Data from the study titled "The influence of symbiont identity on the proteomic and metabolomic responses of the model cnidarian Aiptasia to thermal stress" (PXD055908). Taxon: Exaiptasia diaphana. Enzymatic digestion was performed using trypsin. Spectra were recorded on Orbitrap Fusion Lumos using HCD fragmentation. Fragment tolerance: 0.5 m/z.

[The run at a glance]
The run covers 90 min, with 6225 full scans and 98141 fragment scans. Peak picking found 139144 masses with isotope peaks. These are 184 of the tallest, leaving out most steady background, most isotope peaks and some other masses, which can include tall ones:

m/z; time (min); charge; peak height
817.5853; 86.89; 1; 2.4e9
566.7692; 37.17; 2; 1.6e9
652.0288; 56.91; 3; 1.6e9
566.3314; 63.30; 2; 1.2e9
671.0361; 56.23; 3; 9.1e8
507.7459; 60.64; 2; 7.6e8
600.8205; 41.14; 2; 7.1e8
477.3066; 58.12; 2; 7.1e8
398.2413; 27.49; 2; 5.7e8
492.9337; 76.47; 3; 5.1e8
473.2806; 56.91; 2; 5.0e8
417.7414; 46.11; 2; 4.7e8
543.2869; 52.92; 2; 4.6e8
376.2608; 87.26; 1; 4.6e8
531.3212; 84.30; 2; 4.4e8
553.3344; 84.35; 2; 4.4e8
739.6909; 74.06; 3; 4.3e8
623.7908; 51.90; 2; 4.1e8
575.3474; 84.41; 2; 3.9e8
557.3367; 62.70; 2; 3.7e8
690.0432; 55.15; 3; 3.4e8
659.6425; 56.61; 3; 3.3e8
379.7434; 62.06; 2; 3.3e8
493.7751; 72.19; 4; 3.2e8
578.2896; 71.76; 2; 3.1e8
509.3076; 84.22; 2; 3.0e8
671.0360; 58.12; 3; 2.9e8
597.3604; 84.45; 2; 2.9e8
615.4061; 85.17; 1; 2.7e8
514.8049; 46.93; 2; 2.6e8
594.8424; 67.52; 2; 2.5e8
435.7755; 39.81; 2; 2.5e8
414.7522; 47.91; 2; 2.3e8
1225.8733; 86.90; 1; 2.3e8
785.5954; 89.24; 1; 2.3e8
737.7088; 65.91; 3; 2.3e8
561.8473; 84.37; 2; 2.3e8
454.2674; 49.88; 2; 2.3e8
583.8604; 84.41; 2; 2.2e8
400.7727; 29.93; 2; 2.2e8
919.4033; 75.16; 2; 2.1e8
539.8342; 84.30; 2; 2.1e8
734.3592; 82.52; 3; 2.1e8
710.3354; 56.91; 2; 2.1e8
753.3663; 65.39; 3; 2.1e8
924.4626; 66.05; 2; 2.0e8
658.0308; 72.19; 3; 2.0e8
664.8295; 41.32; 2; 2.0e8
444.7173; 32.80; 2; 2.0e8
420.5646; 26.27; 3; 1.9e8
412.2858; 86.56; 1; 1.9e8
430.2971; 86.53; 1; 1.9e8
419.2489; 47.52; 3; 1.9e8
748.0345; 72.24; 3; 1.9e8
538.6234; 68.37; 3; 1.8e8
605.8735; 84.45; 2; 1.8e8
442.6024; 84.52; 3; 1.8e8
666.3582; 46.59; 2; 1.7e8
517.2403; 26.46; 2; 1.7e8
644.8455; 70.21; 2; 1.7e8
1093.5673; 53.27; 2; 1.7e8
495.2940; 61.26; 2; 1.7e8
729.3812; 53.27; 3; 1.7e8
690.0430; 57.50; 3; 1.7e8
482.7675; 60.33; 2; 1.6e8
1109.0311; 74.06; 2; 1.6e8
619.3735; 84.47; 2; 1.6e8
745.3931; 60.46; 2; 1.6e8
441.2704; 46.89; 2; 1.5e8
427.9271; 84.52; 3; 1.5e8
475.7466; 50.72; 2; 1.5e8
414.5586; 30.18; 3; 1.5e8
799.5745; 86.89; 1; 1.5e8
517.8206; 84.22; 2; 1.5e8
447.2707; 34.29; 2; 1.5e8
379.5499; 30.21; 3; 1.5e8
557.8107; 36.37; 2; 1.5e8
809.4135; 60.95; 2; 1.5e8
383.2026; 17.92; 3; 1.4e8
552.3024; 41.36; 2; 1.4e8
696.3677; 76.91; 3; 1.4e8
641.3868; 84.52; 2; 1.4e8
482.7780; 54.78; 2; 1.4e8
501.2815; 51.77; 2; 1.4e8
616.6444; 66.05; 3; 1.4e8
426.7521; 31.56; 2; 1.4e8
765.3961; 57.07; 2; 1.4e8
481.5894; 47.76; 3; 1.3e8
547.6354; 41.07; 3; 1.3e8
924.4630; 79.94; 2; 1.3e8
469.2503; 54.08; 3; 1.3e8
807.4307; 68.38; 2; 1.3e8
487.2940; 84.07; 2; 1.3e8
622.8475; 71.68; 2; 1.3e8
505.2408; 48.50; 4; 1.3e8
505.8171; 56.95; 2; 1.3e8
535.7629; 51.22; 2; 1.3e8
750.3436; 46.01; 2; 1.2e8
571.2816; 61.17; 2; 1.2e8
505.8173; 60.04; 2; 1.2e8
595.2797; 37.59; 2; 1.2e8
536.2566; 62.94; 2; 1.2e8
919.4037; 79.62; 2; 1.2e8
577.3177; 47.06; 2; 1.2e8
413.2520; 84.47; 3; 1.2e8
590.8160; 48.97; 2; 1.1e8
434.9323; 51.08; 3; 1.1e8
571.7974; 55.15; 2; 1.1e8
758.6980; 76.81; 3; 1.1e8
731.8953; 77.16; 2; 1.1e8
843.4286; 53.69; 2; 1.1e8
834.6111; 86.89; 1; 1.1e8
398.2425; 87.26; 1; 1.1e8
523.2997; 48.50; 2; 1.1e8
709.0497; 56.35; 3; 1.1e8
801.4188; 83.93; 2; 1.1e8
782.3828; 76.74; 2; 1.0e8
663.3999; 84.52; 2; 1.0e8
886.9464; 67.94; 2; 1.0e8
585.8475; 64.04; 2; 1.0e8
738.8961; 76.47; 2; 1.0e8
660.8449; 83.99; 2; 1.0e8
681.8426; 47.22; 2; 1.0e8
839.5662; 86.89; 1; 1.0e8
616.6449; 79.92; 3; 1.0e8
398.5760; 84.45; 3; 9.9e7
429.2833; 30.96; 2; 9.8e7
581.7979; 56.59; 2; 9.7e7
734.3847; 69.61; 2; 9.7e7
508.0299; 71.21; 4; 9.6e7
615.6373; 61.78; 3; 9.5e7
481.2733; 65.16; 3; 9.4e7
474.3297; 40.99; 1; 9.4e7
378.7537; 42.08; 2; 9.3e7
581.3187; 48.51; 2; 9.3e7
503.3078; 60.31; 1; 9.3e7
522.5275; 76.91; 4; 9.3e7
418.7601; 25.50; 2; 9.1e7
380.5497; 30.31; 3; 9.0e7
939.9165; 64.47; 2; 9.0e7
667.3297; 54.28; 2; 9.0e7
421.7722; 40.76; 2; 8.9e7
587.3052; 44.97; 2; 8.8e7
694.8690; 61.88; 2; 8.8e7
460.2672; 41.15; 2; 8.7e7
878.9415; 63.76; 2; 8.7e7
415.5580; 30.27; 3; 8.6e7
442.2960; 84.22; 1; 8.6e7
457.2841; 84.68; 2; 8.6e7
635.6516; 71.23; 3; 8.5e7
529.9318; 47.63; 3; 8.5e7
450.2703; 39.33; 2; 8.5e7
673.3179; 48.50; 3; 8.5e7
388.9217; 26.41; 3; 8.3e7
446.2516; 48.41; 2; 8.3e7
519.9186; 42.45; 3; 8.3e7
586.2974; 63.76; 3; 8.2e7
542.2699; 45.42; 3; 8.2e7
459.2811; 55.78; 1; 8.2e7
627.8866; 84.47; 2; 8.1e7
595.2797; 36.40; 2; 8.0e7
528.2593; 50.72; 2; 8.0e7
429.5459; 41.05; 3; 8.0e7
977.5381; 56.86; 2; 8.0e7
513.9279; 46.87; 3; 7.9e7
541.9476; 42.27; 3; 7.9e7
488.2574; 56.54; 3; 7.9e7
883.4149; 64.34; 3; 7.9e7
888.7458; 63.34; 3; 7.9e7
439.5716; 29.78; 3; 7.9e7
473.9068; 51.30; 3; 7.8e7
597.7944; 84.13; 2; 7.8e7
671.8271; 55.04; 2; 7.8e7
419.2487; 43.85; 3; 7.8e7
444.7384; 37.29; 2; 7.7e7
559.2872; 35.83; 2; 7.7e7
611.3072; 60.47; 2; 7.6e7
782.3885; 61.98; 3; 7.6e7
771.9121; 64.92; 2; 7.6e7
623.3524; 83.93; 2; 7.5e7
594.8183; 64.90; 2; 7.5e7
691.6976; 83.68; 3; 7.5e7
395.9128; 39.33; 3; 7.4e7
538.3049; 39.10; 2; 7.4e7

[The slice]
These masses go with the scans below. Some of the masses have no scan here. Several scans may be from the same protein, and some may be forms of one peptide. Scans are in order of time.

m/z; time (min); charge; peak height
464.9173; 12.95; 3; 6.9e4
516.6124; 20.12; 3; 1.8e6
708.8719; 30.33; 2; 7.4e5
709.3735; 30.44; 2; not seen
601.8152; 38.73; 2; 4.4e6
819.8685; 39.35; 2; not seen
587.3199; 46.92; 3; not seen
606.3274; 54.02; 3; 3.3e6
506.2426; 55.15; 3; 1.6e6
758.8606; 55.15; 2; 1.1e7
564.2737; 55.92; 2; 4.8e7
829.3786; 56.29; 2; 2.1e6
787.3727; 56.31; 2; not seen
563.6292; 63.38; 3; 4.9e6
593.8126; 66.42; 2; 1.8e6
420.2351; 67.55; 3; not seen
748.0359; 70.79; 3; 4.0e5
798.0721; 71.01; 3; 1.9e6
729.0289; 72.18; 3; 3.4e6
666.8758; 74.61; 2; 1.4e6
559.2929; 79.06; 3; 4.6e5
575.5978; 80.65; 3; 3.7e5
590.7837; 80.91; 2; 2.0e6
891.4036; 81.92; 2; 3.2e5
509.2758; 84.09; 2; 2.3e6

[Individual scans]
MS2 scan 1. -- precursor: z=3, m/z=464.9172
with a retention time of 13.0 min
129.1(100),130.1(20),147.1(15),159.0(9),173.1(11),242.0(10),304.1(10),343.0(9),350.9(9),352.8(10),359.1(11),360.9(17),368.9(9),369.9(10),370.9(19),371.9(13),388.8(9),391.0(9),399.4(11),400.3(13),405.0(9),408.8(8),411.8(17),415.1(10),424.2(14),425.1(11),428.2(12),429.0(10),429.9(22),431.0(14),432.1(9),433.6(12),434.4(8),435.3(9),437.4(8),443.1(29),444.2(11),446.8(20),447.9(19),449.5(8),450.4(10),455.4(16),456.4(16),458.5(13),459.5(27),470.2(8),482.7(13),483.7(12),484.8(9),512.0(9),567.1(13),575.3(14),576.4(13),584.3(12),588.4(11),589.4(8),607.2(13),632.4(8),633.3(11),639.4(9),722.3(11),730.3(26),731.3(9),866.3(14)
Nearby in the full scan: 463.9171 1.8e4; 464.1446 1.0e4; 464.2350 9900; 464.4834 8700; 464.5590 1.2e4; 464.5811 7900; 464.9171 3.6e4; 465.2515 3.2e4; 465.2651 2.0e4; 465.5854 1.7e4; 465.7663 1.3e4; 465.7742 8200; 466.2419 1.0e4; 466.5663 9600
Ranked matches:
1) KIEGVGSDSGKTSK 0.99
Source protein: Peptidyl-prolyl cis-trans isomerase (A4UIY6)
What each peak is:
| m/z | ion |
|---|---|
| 129.1 | y1-H2O |
| 147.1 | y1 |
| 242.0 | b2 |
| 405.0 | y8^2+ |
| 428.2 | b4 |
| 433.6 | y9^2+ |
| 437.4 | b9^2+ |
| 512.0 | y11^2+ |
| 584.3 | b6 |
| 607.2 | y6 |
| 722.3 | y7 |
| 866.3 | y9 |

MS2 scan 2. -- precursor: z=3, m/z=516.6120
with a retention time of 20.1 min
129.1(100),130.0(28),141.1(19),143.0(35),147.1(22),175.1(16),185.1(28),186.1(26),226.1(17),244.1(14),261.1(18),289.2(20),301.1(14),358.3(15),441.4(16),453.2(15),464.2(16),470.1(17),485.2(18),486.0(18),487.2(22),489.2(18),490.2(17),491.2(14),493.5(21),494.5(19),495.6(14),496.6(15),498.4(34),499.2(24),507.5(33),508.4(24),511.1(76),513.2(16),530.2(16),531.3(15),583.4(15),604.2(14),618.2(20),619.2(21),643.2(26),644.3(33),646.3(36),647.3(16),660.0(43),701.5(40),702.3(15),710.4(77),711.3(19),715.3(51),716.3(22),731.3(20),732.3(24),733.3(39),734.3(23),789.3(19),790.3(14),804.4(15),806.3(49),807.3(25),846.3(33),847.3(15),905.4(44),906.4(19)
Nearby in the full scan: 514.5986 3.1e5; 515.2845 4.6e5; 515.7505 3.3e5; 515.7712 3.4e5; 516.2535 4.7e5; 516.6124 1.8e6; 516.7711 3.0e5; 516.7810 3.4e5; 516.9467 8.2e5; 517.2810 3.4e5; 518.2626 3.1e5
Ranked matches:
1) KTGENIVYRPENK 0.99
Source protein: Endoplasmic reticulum resident protein 44 (A0A913YFV5)
What each peak is:
| m/z | ion |
|---|---|
| 129.1 | y1-H2O |
| 147.1 | y1 |
| 244.1 | y2-NH3 or y4^2+ |
| 261.1 | y2 |
| 453.2 | b8^2+ or y7^2+ |
| 487.2 | y4 |
| 530.2 | b5 |
| 643.2 | b6 or y5 |
| 644.3 | b11^2+ |
| 660.0 | y11^2+ |
| 701.5 | b12^2+ |
| 710.4 | y12^2+ |
| 789.3 | y6-NH3 |
| 806.3 | y6 |
| 807.3 | y6 isotope |
| 905.4 | y7 or b8 |

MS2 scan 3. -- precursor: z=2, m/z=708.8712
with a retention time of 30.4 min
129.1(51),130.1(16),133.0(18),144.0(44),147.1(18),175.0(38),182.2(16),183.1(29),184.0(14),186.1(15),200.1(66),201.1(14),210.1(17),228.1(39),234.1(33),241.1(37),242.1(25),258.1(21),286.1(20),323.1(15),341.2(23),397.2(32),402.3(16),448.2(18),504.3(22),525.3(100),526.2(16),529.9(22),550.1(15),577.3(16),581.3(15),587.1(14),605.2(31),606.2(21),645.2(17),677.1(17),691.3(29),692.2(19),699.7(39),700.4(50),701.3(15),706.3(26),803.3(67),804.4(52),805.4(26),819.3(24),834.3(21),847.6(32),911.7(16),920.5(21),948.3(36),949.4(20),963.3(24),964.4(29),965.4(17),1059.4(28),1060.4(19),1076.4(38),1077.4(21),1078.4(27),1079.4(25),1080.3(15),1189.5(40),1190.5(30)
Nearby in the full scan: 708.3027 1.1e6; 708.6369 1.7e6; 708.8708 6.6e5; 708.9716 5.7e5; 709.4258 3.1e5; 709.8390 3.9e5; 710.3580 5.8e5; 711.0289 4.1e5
Ranked matches:
1) QVIQENQETISK 0.99
Source protein: CAP-Gly domain-containing protein (A0A913WSX0)
What each peak is:
| m/z | ion |
|---|---|
| 129.1 | y1-H2O |
| 147.1 | y1 |
| 200.1 | a2 |
| 210.1 | b2-H2O |
| 228.1 | b2 |
| 234.1 | y2 |
| 323.1 | b3-H2O |
| 341.2 | b3 |
| 448.2 | y4 |
| 577.3 | y5 |
| 581.3 | b5-NH3 |
| 699.7 | precursor-H2O^2+ |
| 819.3 | y7 |
| 948.3 | y8 |
| 949.4 | y8 isotope |
| 1059.4 | y9-NH3 |
| 1060.4 | y9-NH3 isotope |
| 1076.4 | y9 |
| 1077.4 | y9 isotope |
| 1189.5 | y10 |
| 1190.5 | y10 isotope |

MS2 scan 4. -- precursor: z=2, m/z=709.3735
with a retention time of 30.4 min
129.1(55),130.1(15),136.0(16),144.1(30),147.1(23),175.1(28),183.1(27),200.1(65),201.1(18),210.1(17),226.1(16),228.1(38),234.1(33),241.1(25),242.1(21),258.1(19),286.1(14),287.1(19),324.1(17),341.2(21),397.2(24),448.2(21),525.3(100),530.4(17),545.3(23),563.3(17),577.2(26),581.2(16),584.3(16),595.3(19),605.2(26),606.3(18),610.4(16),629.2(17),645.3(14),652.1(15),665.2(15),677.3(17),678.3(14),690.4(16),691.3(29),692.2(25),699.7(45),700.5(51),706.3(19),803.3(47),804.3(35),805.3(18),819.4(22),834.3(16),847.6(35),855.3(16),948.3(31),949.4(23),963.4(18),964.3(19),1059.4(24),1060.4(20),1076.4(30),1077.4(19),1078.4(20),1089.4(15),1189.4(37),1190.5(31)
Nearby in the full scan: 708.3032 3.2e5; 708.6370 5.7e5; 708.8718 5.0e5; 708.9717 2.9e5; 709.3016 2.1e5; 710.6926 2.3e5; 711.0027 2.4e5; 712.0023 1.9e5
Ranked matches:
1) QVIQENQETISK selected as M+1 0.99
Source protein: CAP-Gly domain-containing protein (A0A913WSX0)
What each peak is:
| m/z | ion |
|---|---|
| 129.1 | y1-H2O |
| 147.1 | y1 |
| 200.1 | a2 |
| 210.1 | b2-H2O |
| 228.1 | b2 |
| 234.1 | y2 |
| 324.1 | b3-NH3 |
| 341.2 | b3 |
| 448.2 | y4 |
| 577.2 | y5 |
| 581.2 | b5-NH3 |
| 595.3 | y10^2+ |
| 699.7 | precursor-H2O^2+ |
| 819.4 | y7 |
| 948.3 | y8 |
| 949.4 | y8 isotope |
| 1059.4 | y9-NH3 |
| 1060.4 | y9-NH3 isotope |
| 1076.4 | y9 |
| 1077.4 | y9 isotope |
| 1189.4 | y10 |
| 1190.5 | y10 isotope |

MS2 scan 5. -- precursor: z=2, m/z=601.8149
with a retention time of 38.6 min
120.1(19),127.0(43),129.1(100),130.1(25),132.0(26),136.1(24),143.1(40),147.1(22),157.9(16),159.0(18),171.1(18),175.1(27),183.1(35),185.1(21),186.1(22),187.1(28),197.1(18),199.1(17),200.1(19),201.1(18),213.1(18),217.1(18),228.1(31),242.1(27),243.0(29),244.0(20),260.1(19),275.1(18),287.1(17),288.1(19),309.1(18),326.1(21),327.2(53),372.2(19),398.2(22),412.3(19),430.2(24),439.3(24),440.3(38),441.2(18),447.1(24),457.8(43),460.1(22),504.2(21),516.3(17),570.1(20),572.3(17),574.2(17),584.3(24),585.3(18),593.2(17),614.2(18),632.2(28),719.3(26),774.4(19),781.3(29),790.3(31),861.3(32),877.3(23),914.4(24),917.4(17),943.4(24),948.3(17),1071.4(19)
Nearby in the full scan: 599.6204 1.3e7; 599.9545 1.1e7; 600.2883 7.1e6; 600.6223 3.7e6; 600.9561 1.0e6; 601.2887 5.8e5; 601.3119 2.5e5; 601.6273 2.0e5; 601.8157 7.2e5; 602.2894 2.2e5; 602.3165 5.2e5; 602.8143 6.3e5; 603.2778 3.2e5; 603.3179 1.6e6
Ranked matches:
1) KVVID(cam)NC(cam)GQL 0.70
Source protein: Peptidyl-prolyl cis-trans isomerase (A4UIY6), if the peptide is right
What each peak is:
| m/z | ion |
|---|---|
| 132.0 | y1 |
| 200.1 | a2 |
| 228.1 | b2 |
| 242.1 | y2-H2O |
| 243.0 | y2-NH3 |
| 260.1 | y2 |
| 309.1 | b3-H2O |
| 327.2 | b3 |
| 412.3 | a4 |
| 440.3 | b4 |
| 460.1 | y4-NH3 |
| 574.2 | y5-NH3 |
| 943.4 | b8 |
| 1071.4 | b9 |

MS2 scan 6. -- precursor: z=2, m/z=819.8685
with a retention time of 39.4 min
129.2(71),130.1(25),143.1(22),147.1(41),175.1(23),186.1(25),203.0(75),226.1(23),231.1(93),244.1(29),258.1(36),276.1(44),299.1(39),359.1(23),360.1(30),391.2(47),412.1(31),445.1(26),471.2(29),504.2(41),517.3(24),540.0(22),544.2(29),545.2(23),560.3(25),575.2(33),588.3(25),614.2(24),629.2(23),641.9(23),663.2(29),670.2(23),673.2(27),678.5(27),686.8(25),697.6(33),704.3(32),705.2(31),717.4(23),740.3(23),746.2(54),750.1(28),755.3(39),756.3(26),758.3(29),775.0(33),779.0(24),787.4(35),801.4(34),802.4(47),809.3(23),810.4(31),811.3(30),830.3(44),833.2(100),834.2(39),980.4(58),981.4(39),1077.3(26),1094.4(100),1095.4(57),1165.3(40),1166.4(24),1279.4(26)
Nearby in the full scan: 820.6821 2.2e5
Ranked matches:
1) TEENANFSNQLDEK 0.99
Source protein: CAP-Gly domain-containing protein (A0A913WSX0)
What each peak is:
| m/z | ion |
|---|---|
| 129.2 | y1-H2O |
| 147.1 | y1 |
| 203.0 | a2 |
| 231.1 | b2 |
| 276.1 | y2 |
| 360.1 | b3 |
| 391.2 | y3 |
| 504.2 | y4 |
| 614.2 | y5-H2O |
| 746.2 | y6 |
| 833.2 | y7 |
| 834.2 | y7 isotope |
| 980.4 | y8 |
| 981.4 | y8 isotope |
| 1077.3 | y9-NH3 |
| 1094.4 | y9 |
| 1095.4 | y9 isotope |
| 1165.3 | y10 |
| 1166.4 | y10 isotope |
| 1279.4 | y11 |

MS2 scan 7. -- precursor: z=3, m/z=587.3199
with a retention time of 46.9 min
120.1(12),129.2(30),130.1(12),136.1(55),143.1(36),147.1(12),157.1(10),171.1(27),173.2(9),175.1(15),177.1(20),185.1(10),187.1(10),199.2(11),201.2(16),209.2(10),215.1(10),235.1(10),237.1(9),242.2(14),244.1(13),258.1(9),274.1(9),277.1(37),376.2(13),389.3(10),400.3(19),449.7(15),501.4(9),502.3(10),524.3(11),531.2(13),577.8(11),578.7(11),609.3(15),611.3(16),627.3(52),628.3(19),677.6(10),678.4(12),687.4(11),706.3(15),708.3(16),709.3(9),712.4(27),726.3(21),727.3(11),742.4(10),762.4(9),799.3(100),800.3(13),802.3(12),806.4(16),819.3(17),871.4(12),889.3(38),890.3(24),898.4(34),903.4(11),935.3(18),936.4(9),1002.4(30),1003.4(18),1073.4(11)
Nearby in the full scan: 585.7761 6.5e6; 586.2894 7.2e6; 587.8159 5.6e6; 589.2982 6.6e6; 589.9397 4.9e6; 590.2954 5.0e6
Ranked matches:
1) HVVFGSVVEGM(ox)DVIKK 0.95
Source protein: Peptidyl-prolyl cis-trans isomerase (A4UIY6)
What each peak is:
| m/z | ion |
|---|---|
| 120.1 | immonium F |
| 129.2 | y1-H2O |
| 147.1 | y1 |
| 209.2 | a2 |
| 237.1 | b2 |
| 242.2 | b4^2+ |
| 258.1 | y2-NH3 |
| 609.3 | b6-H2O |
| 611.3 | y11^2+ |
| 627.3 | b6 |
| 628.3 | b6 isotope |
| 708.3 | b7-H2O |
| 709.3 | b7-H2O isotope |
| 726.3 | b7 |
| 727.3 | b7 isotope |
| 762.4 | y14^2+ |
| 806.4 | y7 |
| 935.3 | y8 |
| 936.4 | y8 isotope |

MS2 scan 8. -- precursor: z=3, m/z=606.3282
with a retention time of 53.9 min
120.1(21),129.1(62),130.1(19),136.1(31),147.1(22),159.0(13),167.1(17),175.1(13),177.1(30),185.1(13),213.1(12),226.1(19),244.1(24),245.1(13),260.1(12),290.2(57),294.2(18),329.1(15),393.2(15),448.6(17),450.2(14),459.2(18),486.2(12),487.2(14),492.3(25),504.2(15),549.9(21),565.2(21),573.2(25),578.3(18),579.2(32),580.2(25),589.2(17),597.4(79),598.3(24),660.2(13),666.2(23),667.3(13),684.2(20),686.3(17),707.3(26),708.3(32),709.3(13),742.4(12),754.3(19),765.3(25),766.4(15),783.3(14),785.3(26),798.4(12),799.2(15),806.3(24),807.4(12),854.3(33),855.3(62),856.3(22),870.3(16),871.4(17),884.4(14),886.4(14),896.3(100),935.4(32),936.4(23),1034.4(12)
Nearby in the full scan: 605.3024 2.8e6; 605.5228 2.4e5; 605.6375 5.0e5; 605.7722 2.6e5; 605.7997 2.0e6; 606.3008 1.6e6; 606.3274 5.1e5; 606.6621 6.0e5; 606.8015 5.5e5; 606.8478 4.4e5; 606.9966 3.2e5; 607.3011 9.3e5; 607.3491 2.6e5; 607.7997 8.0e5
Compared with scan 7, this peptide measures about 57.02 Da heavier. Recurring here: that scan's y1, y7 and y8. Shifted by that mass: scan 7's b2 to 294.2, b6 to 684.2, b7 to 783.3.
Ranked matches:
1) (cam)-HVVFGSVVEGM(ox)DVIKK 0.55
2) H(cam)VVFGSVVEGM(ox)DVIKK 0.15
Source protein: Peptidyl-prolyl cis-trans isomerase (A4UIY6), if the peptide is right
What each peak is, assuming the first:
| m/z | ion |
|---|---|
| 120.1 | immonium F |
| 129.1 | y1-H2O |
| 147.1 | y1 |
| 167.1 | a1 |
| 294.2 | b2 |
| 393.2 | b3 |
| 487.2 | y4 |
| 579.2 | b5-H2O |
| 597.4 | b5 |
| 598.3 | b5 isotope |
| 666.2 | b6-H2O or b12^2+ |
| 684.2 | b6 |
| 765.3 | b7-H2O |
| 766.4 | b7-H2O isotope |
| 783.3 | b7 |
| 806.3 | y7 |
| 807.4 | y7 isotope |
| 935.4 | y8 |
| 936.4 | y8 isotope |
| 1034.4 | y9 |

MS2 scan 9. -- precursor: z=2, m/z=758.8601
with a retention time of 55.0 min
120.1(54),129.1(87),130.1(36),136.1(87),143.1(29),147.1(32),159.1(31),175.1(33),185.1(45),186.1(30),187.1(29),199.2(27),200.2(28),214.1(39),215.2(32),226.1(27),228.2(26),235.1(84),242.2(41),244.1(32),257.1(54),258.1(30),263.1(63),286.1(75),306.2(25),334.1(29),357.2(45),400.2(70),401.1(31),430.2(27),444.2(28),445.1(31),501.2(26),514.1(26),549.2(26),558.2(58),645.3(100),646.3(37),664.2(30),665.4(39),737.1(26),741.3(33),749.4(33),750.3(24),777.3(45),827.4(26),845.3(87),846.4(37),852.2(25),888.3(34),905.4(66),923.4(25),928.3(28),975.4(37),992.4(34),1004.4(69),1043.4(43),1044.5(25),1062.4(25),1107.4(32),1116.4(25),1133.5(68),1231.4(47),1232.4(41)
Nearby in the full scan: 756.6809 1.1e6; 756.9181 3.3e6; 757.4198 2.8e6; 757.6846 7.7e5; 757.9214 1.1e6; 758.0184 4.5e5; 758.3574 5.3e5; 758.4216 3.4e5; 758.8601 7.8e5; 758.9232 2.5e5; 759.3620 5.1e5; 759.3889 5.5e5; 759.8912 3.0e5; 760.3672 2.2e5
Ranked matches:
1) VYFDM(ox)SLSGTPAGR 0.99
Source protein: Peptidyl-prolyl cis-trans isomerase (A4UIY6)
What each peak is:
| m/z | ion |
|---|---|
| 120.1 | immonium F |
| 136.1 | immonium Y |
| 175.1 | y1 |
| 214.1 | y2-H2O |
| 235.1 | a2 |
| 263.1 | b2 |
| 400.2 | y4 |
| 501.2 | y5 |
| 558.2 | y6 |
| 645.3 | y7 |
| 646.3 | y7 isotope |
| 741.3 | b6-H2O |
| 827.4 | y9-H2O |
| 845.3 | y9 |
| 846.4 | y9 isotope |
| 992.4 | y10 |
| 1107.4 | y11 |

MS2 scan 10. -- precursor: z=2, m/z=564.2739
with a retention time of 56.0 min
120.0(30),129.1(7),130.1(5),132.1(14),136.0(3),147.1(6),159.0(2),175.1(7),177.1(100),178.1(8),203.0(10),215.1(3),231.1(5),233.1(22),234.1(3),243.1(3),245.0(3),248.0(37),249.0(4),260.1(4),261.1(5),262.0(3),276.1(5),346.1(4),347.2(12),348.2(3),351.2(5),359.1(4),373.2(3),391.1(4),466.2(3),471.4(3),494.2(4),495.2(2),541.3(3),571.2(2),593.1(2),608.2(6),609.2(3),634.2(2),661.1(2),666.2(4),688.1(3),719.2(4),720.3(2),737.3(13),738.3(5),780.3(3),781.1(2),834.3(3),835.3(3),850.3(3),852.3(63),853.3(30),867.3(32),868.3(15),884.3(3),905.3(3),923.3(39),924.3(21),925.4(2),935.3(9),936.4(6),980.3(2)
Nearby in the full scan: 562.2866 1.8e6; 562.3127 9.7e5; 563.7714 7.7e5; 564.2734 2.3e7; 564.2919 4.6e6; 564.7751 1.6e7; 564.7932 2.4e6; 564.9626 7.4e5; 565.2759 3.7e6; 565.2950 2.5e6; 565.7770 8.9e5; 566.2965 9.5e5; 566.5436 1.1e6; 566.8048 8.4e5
Ranked matches:
1) (cam)-FADENFSLK 0.70
Source protein: Peptidyl-prolyl cis-trans isomerase (A4UIY6), if the peptide is right
What each peak is:
| m/z | ion |
|---|---|
| 120.0 | immonium F |
| 129.1 | y1-H2O |
| 147.1 | y1 |
| 177.1 | a1 |
| 243.1 | y2-NH3 |
| 248.0 | a2 |
| 260.1 | y2 |
| 276.1 | b2 |
| 347.2 | y3 |
| 391.1 | b3 |
| 494.2 | y4 |
| 608.2 | y5 |
| 634.2 | b5 |
| 719.2 | y6-H2O |
| 737.3 | y6 |
| 738.3 | y6 isotope |
| 834.3 | y7-H2O |
| 850.3 | b7-H2O |
| 852.3 | y7 |
| 853.3 | y7 isotope |
| 905.3 | y8-H2O |
| 923.3 | y8 |
| 924.3 | y8 isotope |

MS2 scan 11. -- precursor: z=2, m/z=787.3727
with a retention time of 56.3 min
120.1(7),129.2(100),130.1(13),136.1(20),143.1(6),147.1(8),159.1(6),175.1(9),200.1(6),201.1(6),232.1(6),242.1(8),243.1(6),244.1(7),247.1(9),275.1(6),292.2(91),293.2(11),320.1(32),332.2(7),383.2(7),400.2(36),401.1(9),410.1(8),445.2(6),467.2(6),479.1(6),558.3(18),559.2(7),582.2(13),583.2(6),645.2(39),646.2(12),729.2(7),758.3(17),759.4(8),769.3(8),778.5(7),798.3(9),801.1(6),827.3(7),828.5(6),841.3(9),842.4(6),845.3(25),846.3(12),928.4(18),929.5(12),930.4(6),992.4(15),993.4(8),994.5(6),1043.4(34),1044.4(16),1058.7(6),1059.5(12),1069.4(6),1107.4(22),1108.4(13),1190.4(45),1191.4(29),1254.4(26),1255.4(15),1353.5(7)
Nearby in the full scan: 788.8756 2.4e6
Relative to scan 9, this peptide measures about 57.03 Da heavier. Shared peaks include that scan's y1, y4, y6, y7, y9, y10 and y11. Moved by the same mass: scan 9's b2 to 320.1.
Ranked matches:
1) (cam)-VYFDM(ox)SLSGTPAGR 0.70
Source protein: Peptidyl-prolyl cis-trans isomerase (A4UIY6), if the peptide is right
What each peak is:
| m/z | ion |
|---|---|
| 120.1 | immonium F |
| 129.2 | a1 |
| 136.1 | immonium Y |
| 175.1 | y1 |
| 232.1 | y2 |
| 292.2 | a2 |
| 320.1 | b2 |
| 383.2 | y4-NH3 |
| 400.2 | y4 |
| 401.1 | y4 isotope |
| 467.2 | b3 |
| 558.3 | y6 |
| 559.2 | y6 isotope |
| 582.2 | b4 |
| 583.2 | b4 isotope |
| 645.2 | y7 |
| 646.2 | y7 isotope |
| 729.2 | b5 |
| 758.3 | y8 |
| 759.4 | y8 isotope |
| 778.5 | precursor-H2O^2+ |
| 798.3 | b6-H2O |
| 827.3 | y9-H2O |
| 845.3 | y9 |
| 846.3 | y9 isotope |
| 992.4 | y10 |
| 993.4 | y10 isotope |
| 1107.4 | y11 |
| 1108.4 | y11 isotope |
| 1254.4 | y12 |
| 1255.4 | y12 isotope |

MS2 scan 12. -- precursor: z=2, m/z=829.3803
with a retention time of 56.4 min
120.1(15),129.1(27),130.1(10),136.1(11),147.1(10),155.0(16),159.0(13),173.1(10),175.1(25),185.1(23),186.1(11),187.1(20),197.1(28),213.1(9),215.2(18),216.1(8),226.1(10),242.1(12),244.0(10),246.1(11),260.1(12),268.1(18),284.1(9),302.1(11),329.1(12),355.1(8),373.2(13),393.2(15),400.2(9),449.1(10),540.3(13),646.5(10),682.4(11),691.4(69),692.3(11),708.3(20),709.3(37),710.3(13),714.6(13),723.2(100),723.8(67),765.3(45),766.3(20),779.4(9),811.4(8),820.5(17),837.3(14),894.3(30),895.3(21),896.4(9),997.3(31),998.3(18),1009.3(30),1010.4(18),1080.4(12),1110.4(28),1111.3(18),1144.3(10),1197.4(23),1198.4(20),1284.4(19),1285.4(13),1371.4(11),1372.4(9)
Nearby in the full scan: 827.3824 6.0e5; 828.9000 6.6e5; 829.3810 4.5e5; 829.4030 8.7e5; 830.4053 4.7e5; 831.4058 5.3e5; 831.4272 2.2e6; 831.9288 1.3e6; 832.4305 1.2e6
Ranked matches:
1) VIPGFM(ox)C(cam)QGGD(cam)FTR 0.70
Source protein: Peptidyl-prolyl cis-trans isomerase (A4UIY6), if the peptide is right
What each peak is:
| m/z | ion |
|---|---|
| 120.1 | immonium F |
| 175.1 | y1 |
| 185.1 | a2 |
| 213.1 | b2 |
| 646.5 | y10^2+ |
| 709.3 | y6 |
| 710.3 | y6 isotope |
| 723.2 | y12^2+ |
| 820.5 | precursor-H2O^2+ |
| 837.3 | y7 |
| 997.3 | y8 |
| 998.3 | y8 isotope |
| 1144.3 | y9 |

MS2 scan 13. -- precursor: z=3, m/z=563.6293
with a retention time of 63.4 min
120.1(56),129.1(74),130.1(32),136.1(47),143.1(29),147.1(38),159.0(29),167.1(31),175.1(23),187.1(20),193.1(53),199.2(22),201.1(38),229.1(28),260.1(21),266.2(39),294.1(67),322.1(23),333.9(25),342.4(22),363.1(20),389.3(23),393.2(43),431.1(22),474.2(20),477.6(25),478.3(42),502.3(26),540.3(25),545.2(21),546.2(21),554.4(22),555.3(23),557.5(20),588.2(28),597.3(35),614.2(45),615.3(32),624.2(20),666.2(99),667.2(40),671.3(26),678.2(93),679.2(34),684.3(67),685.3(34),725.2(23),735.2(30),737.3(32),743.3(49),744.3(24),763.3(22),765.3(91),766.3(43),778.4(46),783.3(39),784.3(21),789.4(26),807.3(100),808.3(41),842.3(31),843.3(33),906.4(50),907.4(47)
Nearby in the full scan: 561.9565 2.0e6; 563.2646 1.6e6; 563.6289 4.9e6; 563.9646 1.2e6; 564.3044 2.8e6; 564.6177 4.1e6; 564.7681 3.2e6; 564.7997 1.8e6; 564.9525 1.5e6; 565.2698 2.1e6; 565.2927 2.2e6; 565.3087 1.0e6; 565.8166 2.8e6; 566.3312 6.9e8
Ranked matches:
1) H(cam)VVFGSVVEGM(ox)DVIK 0.40
2) (cam)-HVVFGSVVEGM(ox)DVIK 0.30
Source protein: Peptidyl-prolyl cis-trans isomerase (A4UIY6), if the peptide is right
What each peak is, assuming the first:
| m/z | ion |
|---|---|
| 120.1 | immonium F |
| 147.1 | y1 |
| 167.1 | a1 |
| 260.1 | y2 |
| 266.2 | a2 |
| 294.1 | b2 |
| 393.2 | b3 |
| 474.2 | y4 |
| 540.3 | b4 |
| 597.3 | b5 |
| 666.2 | b12^2+ or b6-H2O |
| 678.2 | y6 |
| 679.2 | y6 isotope |
| 684.3 | b6 |
| 685.3 | b6 isotope |
| 783.3 | b7 |
| 784.3 | b7 isotope |
| 789.4 | y7-H2O |
| 807.3 | y7 |
| 808.3 | y7 isotope |
| 906.4 | y8 |

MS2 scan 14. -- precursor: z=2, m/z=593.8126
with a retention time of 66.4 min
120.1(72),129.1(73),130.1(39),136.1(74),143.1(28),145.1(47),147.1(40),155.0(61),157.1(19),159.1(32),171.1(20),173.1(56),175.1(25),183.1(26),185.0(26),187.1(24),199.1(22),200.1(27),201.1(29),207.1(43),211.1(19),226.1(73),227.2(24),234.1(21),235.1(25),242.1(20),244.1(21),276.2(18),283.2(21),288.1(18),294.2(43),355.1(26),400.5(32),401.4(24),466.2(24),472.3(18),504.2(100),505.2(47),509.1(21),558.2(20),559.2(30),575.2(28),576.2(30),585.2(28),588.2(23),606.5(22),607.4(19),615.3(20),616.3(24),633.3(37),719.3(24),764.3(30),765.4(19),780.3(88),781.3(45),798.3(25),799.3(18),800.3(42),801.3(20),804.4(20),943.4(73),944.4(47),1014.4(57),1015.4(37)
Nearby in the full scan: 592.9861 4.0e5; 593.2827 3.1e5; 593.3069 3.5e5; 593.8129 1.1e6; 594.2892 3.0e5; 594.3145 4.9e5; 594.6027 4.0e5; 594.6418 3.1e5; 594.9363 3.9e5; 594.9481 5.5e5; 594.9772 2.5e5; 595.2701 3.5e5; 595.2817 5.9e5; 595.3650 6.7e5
Ranked matches:
1) ATAYFEPIFK 0.99
Source protein: Beta-glucuronidase (A0A913WSU2)
What each peak is:
| m/z | ion |
|---|---|
| 120.1 | immonium F |
| 129.1 | y1-H2O |
| 136.1 | immonium Y |
| 145.1 | a2 |
| 147.1 | y1 |
| 155.0 | b2-H2O |
| 173.1 | b2 |
| 226.1 | b3-H2O |
| 244.1 | b3 |
| 276.2 | y2-H2O |
| 294.2 | y2 |
| 472.3 | y7^2+ |
| 504.2 | y4 |
| 558.2 | y9^2+ |
| 615.3 | y5-H2O |
| 616.3 | y5-NH3 |
| 633.3 | y5 |
| 780.3 | y6 |
| 781.3 | y6 isotope |
| 943.4 | y7 |
| 944.4 | y7 isotope |
| 1014.4 | y8 |
| 1015.4 | y8 isotope |

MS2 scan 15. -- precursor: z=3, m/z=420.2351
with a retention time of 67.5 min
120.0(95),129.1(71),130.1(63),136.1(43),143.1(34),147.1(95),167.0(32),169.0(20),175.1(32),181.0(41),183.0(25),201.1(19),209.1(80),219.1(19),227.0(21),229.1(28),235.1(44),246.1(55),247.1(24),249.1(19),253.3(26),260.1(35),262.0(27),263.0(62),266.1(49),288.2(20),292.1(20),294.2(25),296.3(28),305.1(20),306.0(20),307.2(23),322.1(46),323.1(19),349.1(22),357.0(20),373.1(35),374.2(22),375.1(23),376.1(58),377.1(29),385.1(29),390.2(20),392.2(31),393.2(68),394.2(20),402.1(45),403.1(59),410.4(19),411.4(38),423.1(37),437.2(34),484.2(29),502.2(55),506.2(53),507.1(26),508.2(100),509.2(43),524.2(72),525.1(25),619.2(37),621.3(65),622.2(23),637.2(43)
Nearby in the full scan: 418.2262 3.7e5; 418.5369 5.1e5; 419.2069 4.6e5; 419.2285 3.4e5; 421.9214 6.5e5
Ranked matches:
1) AHLDSLIDFVK selected as M+1 0.99
Source protein: 10-formyltetrahydrofolate dehydrogenase (A0A913XFX0)
What each peak is:
| m/z | ion |
|---|---|
| 120.0 | immonium F |
| 129.1 | y1-H2O |
| 147.1 | y1 |
| 181.0 | a2 |
| 209.1 | b2 |
| 219.1 | b4^2+ |
| 229.1 | y2-NH3 |
| 246.1 | y2 |
| 294.2 | a3 |
| 322.1 | b3 |
| 375.1 | y3-H2O |
| 393.2 | y3 |
| 394.2 | y3 isotope |
| 411.4 | y7^2+ |
| 437.2 | b4 |
| 508.2 | y4 |
| 509.2 | y4 isotope |
| 524.2 | b5 |
| 621.3 | y5 |
| 622.2 | y5 isotope |
| 637.2 | b6 |

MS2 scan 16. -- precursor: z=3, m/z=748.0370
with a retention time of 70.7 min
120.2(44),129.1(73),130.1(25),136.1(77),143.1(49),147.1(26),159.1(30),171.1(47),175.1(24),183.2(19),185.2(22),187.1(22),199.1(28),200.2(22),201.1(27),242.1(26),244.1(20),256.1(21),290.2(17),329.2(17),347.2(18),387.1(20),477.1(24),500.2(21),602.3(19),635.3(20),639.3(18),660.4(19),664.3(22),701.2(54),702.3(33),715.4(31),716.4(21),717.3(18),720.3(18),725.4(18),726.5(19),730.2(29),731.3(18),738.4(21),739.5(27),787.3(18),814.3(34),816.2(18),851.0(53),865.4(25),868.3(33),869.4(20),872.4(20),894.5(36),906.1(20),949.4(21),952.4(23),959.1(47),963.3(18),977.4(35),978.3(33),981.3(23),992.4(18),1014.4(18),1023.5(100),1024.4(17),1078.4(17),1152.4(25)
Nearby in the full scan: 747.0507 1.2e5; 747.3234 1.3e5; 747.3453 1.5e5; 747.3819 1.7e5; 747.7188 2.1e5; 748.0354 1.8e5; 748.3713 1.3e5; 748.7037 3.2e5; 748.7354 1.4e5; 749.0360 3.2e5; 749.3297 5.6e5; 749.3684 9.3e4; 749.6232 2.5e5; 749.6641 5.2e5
Ranked matches:
1) (cam)-GKEDDIVYLGNLNDYESLK 0.20
2) GKE(cam)DDIVYLGNLNDYESLK 0.20
3) GKED(cam)DIVYLGNLNDYESLK 0.20
4) GKEDD(cam)IVYLGNLNDYESLK 0.10
Source protein: Endoplasmic reticulum resident protein 44 (A0A913YFV5), if the peptide is right
What each peak is, assuming the first:
| m/z | ion |
|---|---|
| 129.1 | y1-H2O |
| 136.1 | immonium Y |
| 147.1 | y1 |
| 242.1 | y2-H2O |
| 244.1 | b4^2+ |
| 329.2 | y3-H2O |
| 347.2 | y3 |
| 602.3 | b5 |
| 639.3 | y5 |
| 814.3 | b7 |
| 868.3 | y7 |
| 869.4 | y7 isotope |
| 949.4 | a8 |
| 977.4 | b8 |
| 981.3 | y8 |
| 1152.4 | y10 |

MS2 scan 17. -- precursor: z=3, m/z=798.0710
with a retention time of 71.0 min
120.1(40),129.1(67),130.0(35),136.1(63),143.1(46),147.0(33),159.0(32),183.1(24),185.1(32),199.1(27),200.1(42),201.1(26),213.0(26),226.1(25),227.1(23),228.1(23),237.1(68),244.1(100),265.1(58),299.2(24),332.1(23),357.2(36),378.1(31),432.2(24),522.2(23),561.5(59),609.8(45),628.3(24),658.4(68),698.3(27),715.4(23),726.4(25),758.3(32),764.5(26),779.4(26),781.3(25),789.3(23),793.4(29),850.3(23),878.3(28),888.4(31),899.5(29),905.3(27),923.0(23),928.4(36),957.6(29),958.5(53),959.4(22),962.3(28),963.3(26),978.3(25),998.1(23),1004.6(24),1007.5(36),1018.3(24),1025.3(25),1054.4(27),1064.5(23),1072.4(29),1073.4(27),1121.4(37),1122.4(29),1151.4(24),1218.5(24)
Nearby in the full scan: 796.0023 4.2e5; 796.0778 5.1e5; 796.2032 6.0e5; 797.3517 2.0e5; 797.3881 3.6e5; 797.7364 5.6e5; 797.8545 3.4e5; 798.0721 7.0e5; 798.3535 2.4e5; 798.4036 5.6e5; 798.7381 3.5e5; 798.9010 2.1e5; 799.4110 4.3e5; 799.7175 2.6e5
Ranked matches:
1) EWIASM(ox)GATLPPPPTPEENIPK selected as M+1 0.90
Source protein: STI1 domain-containing protein (A0A913XBE3)
What each peak is:
| m/z | ion |
|---|---|
| 129.1 | y1-H2O |
| 147.0 | y1 |
| 159.0 | immonium W |
| 226.1 | y2-H2O |
| 244.1 | y2 |
| 357.2 | y3 |
| 561.5 | y10^2+ |
| 609.8 | y11^2+ |
| 658.4 | y12^2+ |
| 1018.3 | b19^2+ |
| 1121.4 | y10 |
| 1122.4 | y10 isotope |
| 1218.5 | y11 |

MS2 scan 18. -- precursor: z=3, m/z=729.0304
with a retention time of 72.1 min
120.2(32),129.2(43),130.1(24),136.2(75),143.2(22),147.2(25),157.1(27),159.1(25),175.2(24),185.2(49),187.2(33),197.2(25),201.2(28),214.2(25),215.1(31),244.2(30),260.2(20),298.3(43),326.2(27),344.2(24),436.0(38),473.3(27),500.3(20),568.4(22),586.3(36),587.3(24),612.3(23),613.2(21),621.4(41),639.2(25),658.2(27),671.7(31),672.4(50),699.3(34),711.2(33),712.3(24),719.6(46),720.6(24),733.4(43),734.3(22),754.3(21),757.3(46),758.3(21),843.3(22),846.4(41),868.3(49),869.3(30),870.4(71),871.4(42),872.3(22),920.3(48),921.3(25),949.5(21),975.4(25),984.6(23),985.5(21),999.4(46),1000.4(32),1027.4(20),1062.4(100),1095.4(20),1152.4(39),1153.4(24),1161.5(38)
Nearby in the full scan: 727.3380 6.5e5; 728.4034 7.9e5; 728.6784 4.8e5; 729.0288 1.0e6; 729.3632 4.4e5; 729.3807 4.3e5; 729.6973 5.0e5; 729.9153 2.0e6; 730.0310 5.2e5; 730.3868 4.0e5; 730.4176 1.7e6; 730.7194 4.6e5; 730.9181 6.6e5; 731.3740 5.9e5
Ranked matches:
1) GKEDDIVYLGNLNDYESLK 0.99
Source protein: Endoplasmic reticulum resident protein 44 (A0A913YFV5)
What each peak is:
| m/z | ion |
|---|---|
| 136.2 | immonium Y |
| 147.2 | y1 |
| 260.2 | y2 |
| 639.2 | y5 |
| 658.2 | b6 |
| 754.3 | y6 |
| 757.3 | b7 |
| 758.3 | b7 isotope |
| 868.3 | y7 |
| 869.3 | y7 isotope |
| 920.3 | b8 or b16^2+ |
| 1095.4 | y9 |
| 1152.4 | y10 |
| 1153.4 | y10 isotope |

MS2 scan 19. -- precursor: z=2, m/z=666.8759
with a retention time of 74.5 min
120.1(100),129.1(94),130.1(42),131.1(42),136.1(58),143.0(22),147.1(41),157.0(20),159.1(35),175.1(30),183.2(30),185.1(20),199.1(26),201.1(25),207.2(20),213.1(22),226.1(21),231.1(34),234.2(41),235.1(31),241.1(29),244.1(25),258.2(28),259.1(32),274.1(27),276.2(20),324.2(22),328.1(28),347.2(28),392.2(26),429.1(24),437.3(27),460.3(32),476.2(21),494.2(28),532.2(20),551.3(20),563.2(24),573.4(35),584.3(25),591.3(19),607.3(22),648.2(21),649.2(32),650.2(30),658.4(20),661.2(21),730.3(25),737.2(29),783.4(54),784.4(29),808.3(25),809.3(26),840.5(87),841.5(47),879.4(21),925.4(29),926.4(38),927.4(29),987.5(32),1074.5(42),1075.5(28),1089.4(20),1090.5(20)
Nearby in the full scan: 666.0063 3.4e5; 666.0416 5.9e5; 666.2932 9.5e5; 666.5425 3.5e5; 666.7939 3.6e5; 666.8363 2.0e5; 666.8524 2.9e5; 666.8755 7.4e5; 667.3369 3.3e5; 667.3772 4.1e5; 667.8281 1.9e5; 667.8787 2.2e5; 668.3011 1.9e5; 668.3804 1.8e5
Ranked matches:
1) EESFGPIIIISK 0.99
Source protein: 10-formyltetrahydrofolate dehydrogenase (A0A913XFX0)
What each peak is:
| m/z | ion |
|---|---|
| 120.1 | immonium F |
| 129.1 | y1-H2O |
| 147.1 | y1 |
| 231.1 | a2 |
| 234.2 | y2 |
| 241.1 | b2-H2O |
| 259.1 | b2 |
| 328.1 | b3-H2O |
| 347.2 | y3 |
| 392.2 | y7^2+ |
| 460.3 | y4 |
| 532.2 | b5-H2O |
| 573.4 | y5 |
| 783.4 | y7 |
| 784.4 | y7 isotope |
| 840.5 | y8 |
| 841.5 | y8 isotope |
| 987.5 | y9 |
| 1074.5 | y10 |
| 1075.5 | y10 isotope |

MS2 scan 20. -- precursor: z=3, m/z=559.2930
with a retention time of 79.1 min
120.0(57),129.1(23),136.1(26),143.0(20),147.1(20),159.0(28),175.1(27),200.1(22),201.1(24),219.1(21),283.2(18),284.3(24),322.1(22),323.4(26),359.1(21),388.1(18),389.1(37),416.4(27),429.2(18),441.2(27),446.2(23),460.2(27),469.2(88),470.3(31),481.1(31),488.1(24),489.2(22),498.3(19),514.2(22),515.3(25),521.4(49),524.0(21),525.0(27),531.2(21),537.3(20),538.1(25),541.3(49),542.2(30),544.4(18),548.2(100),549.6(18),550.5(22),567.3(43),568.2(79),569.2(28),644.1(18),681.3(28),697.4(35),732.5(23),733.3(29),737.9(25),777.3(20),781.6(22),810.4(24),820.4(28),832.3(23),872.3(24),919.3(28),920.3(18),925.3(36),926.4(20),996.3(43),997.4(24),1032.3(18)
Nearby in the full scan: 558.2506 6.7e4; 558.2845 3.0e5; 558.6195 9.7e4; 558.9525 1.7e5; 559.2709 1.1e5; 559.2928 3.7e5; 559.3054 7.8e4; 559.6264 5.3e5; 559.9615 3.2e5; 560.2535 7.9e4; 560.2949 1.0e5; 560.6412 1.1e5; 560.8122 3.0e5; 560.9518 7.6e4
Ranked matches:
1) NPAFLHADELVFFR 0.99
Source protein: STI1 domain-containing protein (A0A913XBE3)
What each peak is:
| m/z | ion |
|---|---|
| 120.0 | immonium F |
| 175.1 | y1 |
| 322.1 | y2 |
| 416.4 | y10^3+ |
| 469.2 | y3 |
| 470.3 | y3 isotope |
| 498.3 | b9^2+ |
| 521.4 | y13^3+ |
| 567.3 | y9^2+ |
| 568.2 | y4 |
| 569.2 | y4 isotope |
| 681.3 | y5 |
| 697.4 | y11^2+ |
| 733.3 | b7-H2O or y12^2+ |
| 781.6 | y13^2+ |
| 810.4 | y6 |
| 925.3 | y7 |
| 926.4 | y7 isotope |
| 996.3 | y8 |
| 997.4 | y8 isotope |

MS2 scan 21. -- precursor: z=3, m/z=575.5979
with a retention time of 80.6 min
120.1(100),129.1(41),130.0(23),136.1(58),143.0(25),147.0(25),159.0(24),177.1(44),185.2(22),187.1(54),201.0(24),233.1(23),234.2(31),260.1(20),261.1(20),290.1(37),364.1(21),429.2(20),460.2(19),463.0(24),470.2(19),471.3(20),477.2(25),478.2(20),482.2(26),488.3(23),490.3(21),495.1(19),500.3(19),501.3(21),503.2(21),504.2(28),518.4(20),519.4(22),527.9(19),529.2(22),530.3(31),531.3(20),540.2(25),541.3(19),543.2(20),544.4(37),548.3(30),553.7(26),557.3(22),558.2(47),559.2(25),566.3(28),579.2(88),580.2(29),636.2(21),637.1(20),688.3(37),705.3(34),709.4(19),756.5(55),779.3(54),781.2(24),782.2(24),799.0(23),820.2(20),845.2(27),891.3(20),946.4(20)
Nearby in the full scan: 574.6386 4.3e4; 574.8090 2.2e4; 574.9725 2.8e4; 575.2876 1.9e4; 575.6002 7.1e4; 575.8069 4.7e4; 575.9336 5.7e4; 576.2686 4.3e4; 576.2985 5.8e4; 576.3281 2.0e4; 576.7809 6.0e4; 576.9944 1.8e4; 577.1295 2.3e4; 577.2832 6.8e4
Ranked matches:
1) QETYNYFSLPFC(cam)R 0.90
Source protein: Transmembrane 9 superfamily member (A0A913XUJ0)
What each peak is:
| m/z | ion |
|---|---|
| 120.1 | immonium F |
| 136.1 | immonium Y |
| 290.1 | y4^2+ |
| 482.2 | y3 |
| 504.2 | b4-H2O |
| 579.2 | y4 |
| 580.2 | y4 isotope |
| 636.2 | b5 |
| 779.3 | y6 |
| 799.0 | y12^2+ |
| 946.4 | b7 |

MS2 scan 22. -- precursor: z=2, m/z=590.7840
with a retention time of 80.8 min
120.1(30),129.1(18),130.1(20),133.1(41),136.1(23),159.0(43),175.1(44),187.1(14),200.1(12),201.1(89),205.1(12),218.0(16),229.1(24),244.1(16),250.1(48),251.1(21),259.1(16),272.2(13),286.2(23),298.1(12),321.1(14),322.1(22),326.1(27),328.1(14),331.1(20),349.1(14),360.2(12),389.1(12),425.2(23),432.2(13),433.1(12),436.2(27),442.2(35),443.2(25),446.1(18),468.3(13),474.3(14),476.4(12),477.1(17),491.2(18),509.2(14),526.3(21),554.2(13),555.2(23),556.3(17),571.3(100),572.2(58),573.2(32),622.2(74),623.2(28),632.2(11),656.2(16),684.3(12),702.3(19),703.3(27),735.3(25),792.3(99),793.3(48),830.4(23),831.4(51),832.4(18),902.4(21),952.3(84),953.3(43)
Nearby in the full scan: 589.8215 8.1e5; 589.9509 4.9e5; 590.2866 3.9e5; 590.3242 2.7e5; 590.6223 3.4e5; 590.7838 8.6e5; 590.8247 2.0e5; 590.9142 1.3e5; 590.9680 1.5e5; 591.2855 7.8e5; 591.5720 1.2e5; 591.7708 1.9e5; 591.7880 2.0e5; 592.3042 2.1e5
Ranked matches:
1) DLC(cam)GLWNFR 0.98
Source protein: Beta-glucuronidase (A0A913WSU2)
What each peak is:
| m/z | ion |
|---|---|
| 120.1 | immonium F |
| 159.0 | immonium W |
| 175.1 | y1 |
| 201.1 | a2 |
| 229.1 | b2 |
| 322.1 | y2 |
| 389.1 | b3 |
| 436.2 | y3 |
| 446.1 | b4 |
| 622.2 | y4 |
| 623.2 | y4 isotope |
| 735.3 | y5 |
| 792.3 | y6 |
| 793.3 | y6 isotope |
| 952.3 | y7 |
| 953.3 | y7 isotope |

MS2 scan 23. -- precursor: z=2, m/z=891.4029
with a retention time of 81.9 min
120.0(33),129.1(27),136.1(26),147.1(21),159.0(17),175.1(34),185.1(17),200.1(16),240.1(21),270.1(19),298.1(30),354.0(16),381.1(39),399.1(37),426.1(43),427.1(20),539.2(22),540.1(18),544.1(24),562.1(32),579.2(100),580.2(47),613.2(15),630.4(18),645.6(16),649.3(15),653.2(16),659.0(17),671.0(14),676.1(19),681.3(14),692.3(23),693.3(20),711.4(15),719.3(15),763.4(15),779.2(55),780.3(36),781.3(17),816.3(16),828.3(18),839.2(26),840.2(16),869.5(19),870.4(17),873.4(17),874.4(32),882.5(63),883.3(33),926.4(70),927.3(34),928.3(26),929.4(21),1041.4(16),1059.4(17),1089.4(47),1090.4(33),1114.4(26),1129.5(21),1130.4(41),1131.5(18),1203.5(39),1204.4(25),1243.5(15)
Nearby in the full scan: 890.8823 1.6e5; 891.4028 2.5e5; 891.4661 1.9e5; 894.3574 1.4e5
Ranked matches:
1) QE(cam)TYNYFSLPFC(cam)R 0.70
Source protein: Transmembrane 9 superfamily member (A0A913XUJ0), if the peptide is right
What each peak is:
| m/z | ion |
|---|---|
| 120.0 | immonium F |
| 136.1 | immonium Y |
| 175.1 | y1 |
| 298.1 | b2-NH3 |
| 399.1 | b3-NH3 |
| 562.1 | b4-NH3 or y4-NH3 |
| 579.2 | y4 or b4 |
| 676.1 | b5-NH3 |
| 692.3 | y5 |
| 779.2 | y6 |
| 780.3 | y6 isotope |
| 828.3 | a6 |
| 839.2 | b6-NH3 |
| 840.2 | b6-NH3 isotope |
| 882.5 | precursor-H2O^2+ |
| 926.4 | y7 |
| 927.3 | y7 isotope |
| 1089.4 | y8 |
| 1203.5 | y9 |
| 1204.4 | y9 isotope |

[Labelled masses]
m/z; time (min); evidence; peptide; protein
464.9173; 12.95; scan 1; KIEGVGSDSGKTSK; Peptidyl-prolyl cis-trans isomerase (A4UIY6)
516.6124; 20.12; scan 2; KTGENIVYRPENK; Endoplasmic reticulum resident protein 44 (A0A913YFV5)
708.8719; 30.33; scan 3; QVIQENQETISK; CAP-Gly domain-containing protein (A0A913WSX0)
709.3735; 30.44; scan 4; QVIQENQETISK selected as M+1; CAP-Gly domain-containing protein (A0A913WSX0)
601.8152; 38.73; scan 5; KVVID(cam)NC(cam)GQL (uncertain); Peptidyl-prolyl cis-trans isomerase (A4UIY6), if the peptide is right
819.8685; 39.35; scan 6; TEENANFSNQLDEK; CAP-Gly domain-containing protein (A0A913WSX0)
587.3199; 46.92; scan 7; HVVFGSVVEGM(ox)DVIKK; Peptidyl-prolyl cis-trans isomerase (A4UIY6)
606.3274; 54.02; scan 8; (cam)-HVVFGSVVEGM(ox)DVIKK (uncertain); Peptidyl-prolyl cis-trans isomerase (A4UIY6), if the peptide is right
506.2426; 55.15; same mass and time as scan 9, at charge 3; VYFDM(ox)SLSGTPAGR; Peptidyl-prolyl cis-trans isomerase (A4UIY6)
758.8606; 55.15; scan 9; VYFDM(ox)SLSGTPAGR; Peptidyl-prolyl cis-trans isomerase (A4UIY6)
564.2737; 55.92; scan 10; (cam)-FADENFSLK (uncertain); Peptidyl-prolyl cis-trans isomerase (A4UIY6), if the peptide is right
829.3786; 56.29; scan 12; VIPGFM(ox)C(cam)QGGD(cam)FTR (uncertain); Peptidyl-prolyl cis-trans isomerase (A4UIY6), if the peptide is right
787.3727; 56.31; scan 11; (cam)-VYFDM(ox)SLSGTPAGR (uncertain); Peptidyl-prolyl cis-trans isomerase (A4UIY6), if the peptide is right
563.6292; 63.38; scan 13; H(cam)VVFGSVVEGM(ox)DVIK (only a guess); Peptidyl-prolyl cis-trans isomerase (A4UIY6), if the peptide is right
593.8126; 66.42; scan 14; ATAYFEPIFK; Beta-glucuronidase (A0A913WSU2)
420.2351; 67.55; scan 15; AHLDSLIDFVK selected as M+1; 10-formyltetrahydrofolate dehydrogenase (A0A913XFX0)
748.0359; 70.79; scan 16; (cam)-GKEDDIVYLGNLNDYESLK (only a guess); Endoplasmic reticulum resident protein 44 (A0A913YFV5), if the peptide is right
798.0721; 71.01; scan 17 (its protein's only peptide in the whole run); EWIASM(ox)GATLPPPPTPEENIPK selected as M+1; STI1 domain-containing protein (A0A913XBE3) (rests on one peptide)
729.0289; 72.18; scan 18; GKEDDIVYLGNLNDYESLK; Endoplasmic reticulum resident protein 44 (A0A913YFV5)
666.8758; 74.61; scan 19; EESFGPIIIISK; 10-formyltetrahydrofolate dehydrogenase (A0A913XFX0)
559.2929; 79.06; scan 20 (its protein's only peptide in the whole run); NPAFLHADELVFFR; STI1 domain-containing protein (A0A913XBE3) (rests on one peptide)
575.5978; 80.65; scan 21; QETYNYFSLPFC(cam)R; Transmembrane 9 superfamily member (A0A913XUJ0)
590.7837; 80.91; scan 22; DLC(cam)GLWNFR; Beta-glucuronidase (A0A913WSU2)
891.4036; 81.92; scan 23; QE(cam)TYNYFSLPFC(cam)R (uncertain); Transmembrane 9 superfamily member (A0A913XUJ0), if the peptide is right
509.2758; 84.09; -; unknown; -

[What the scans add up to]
- Scans 1, 7 and 9: 3 peptides of Peptidyl-prolyl cis-trans isomerase (A4UIY6). These scans cover residues 6-19 and 126-154 of its 164 residues. Scans 5, 8, 10, 11, 12 and 13 may belong here too.
- Scans 2 and 18: 2 peptides of Endoplasmic reticulum resident protein 44 (A0A913YFV5). These scans cover residues 91-122 of its 322 residues. Scan 16 may belong here too.
- Scans 3, 4 and 6: 2 peptides of CAP-Gly domain-containing protein (A0A913WSX0). These scans cover residues 514-525 and 795-808 of its 1773 residues.
- Scans 14 and 22: 2 peptides of Beta-glucuronidase (A0A913WSU2). These scans cover residues 43-51 and 466-475 of its 677 residues.
- Scans 15 and 19: 2 peptides of 10-formyltetrahydrofolate dehydrogenase (A0A913XFX0). These scans cover residues 777-787 and 828-839 of its 927 residues.
- Scans 17 and 20: 2 peptides of STI1 domain-containing protein (A0A913XBE3). These scans cover residues 24-59 of its 452 residues.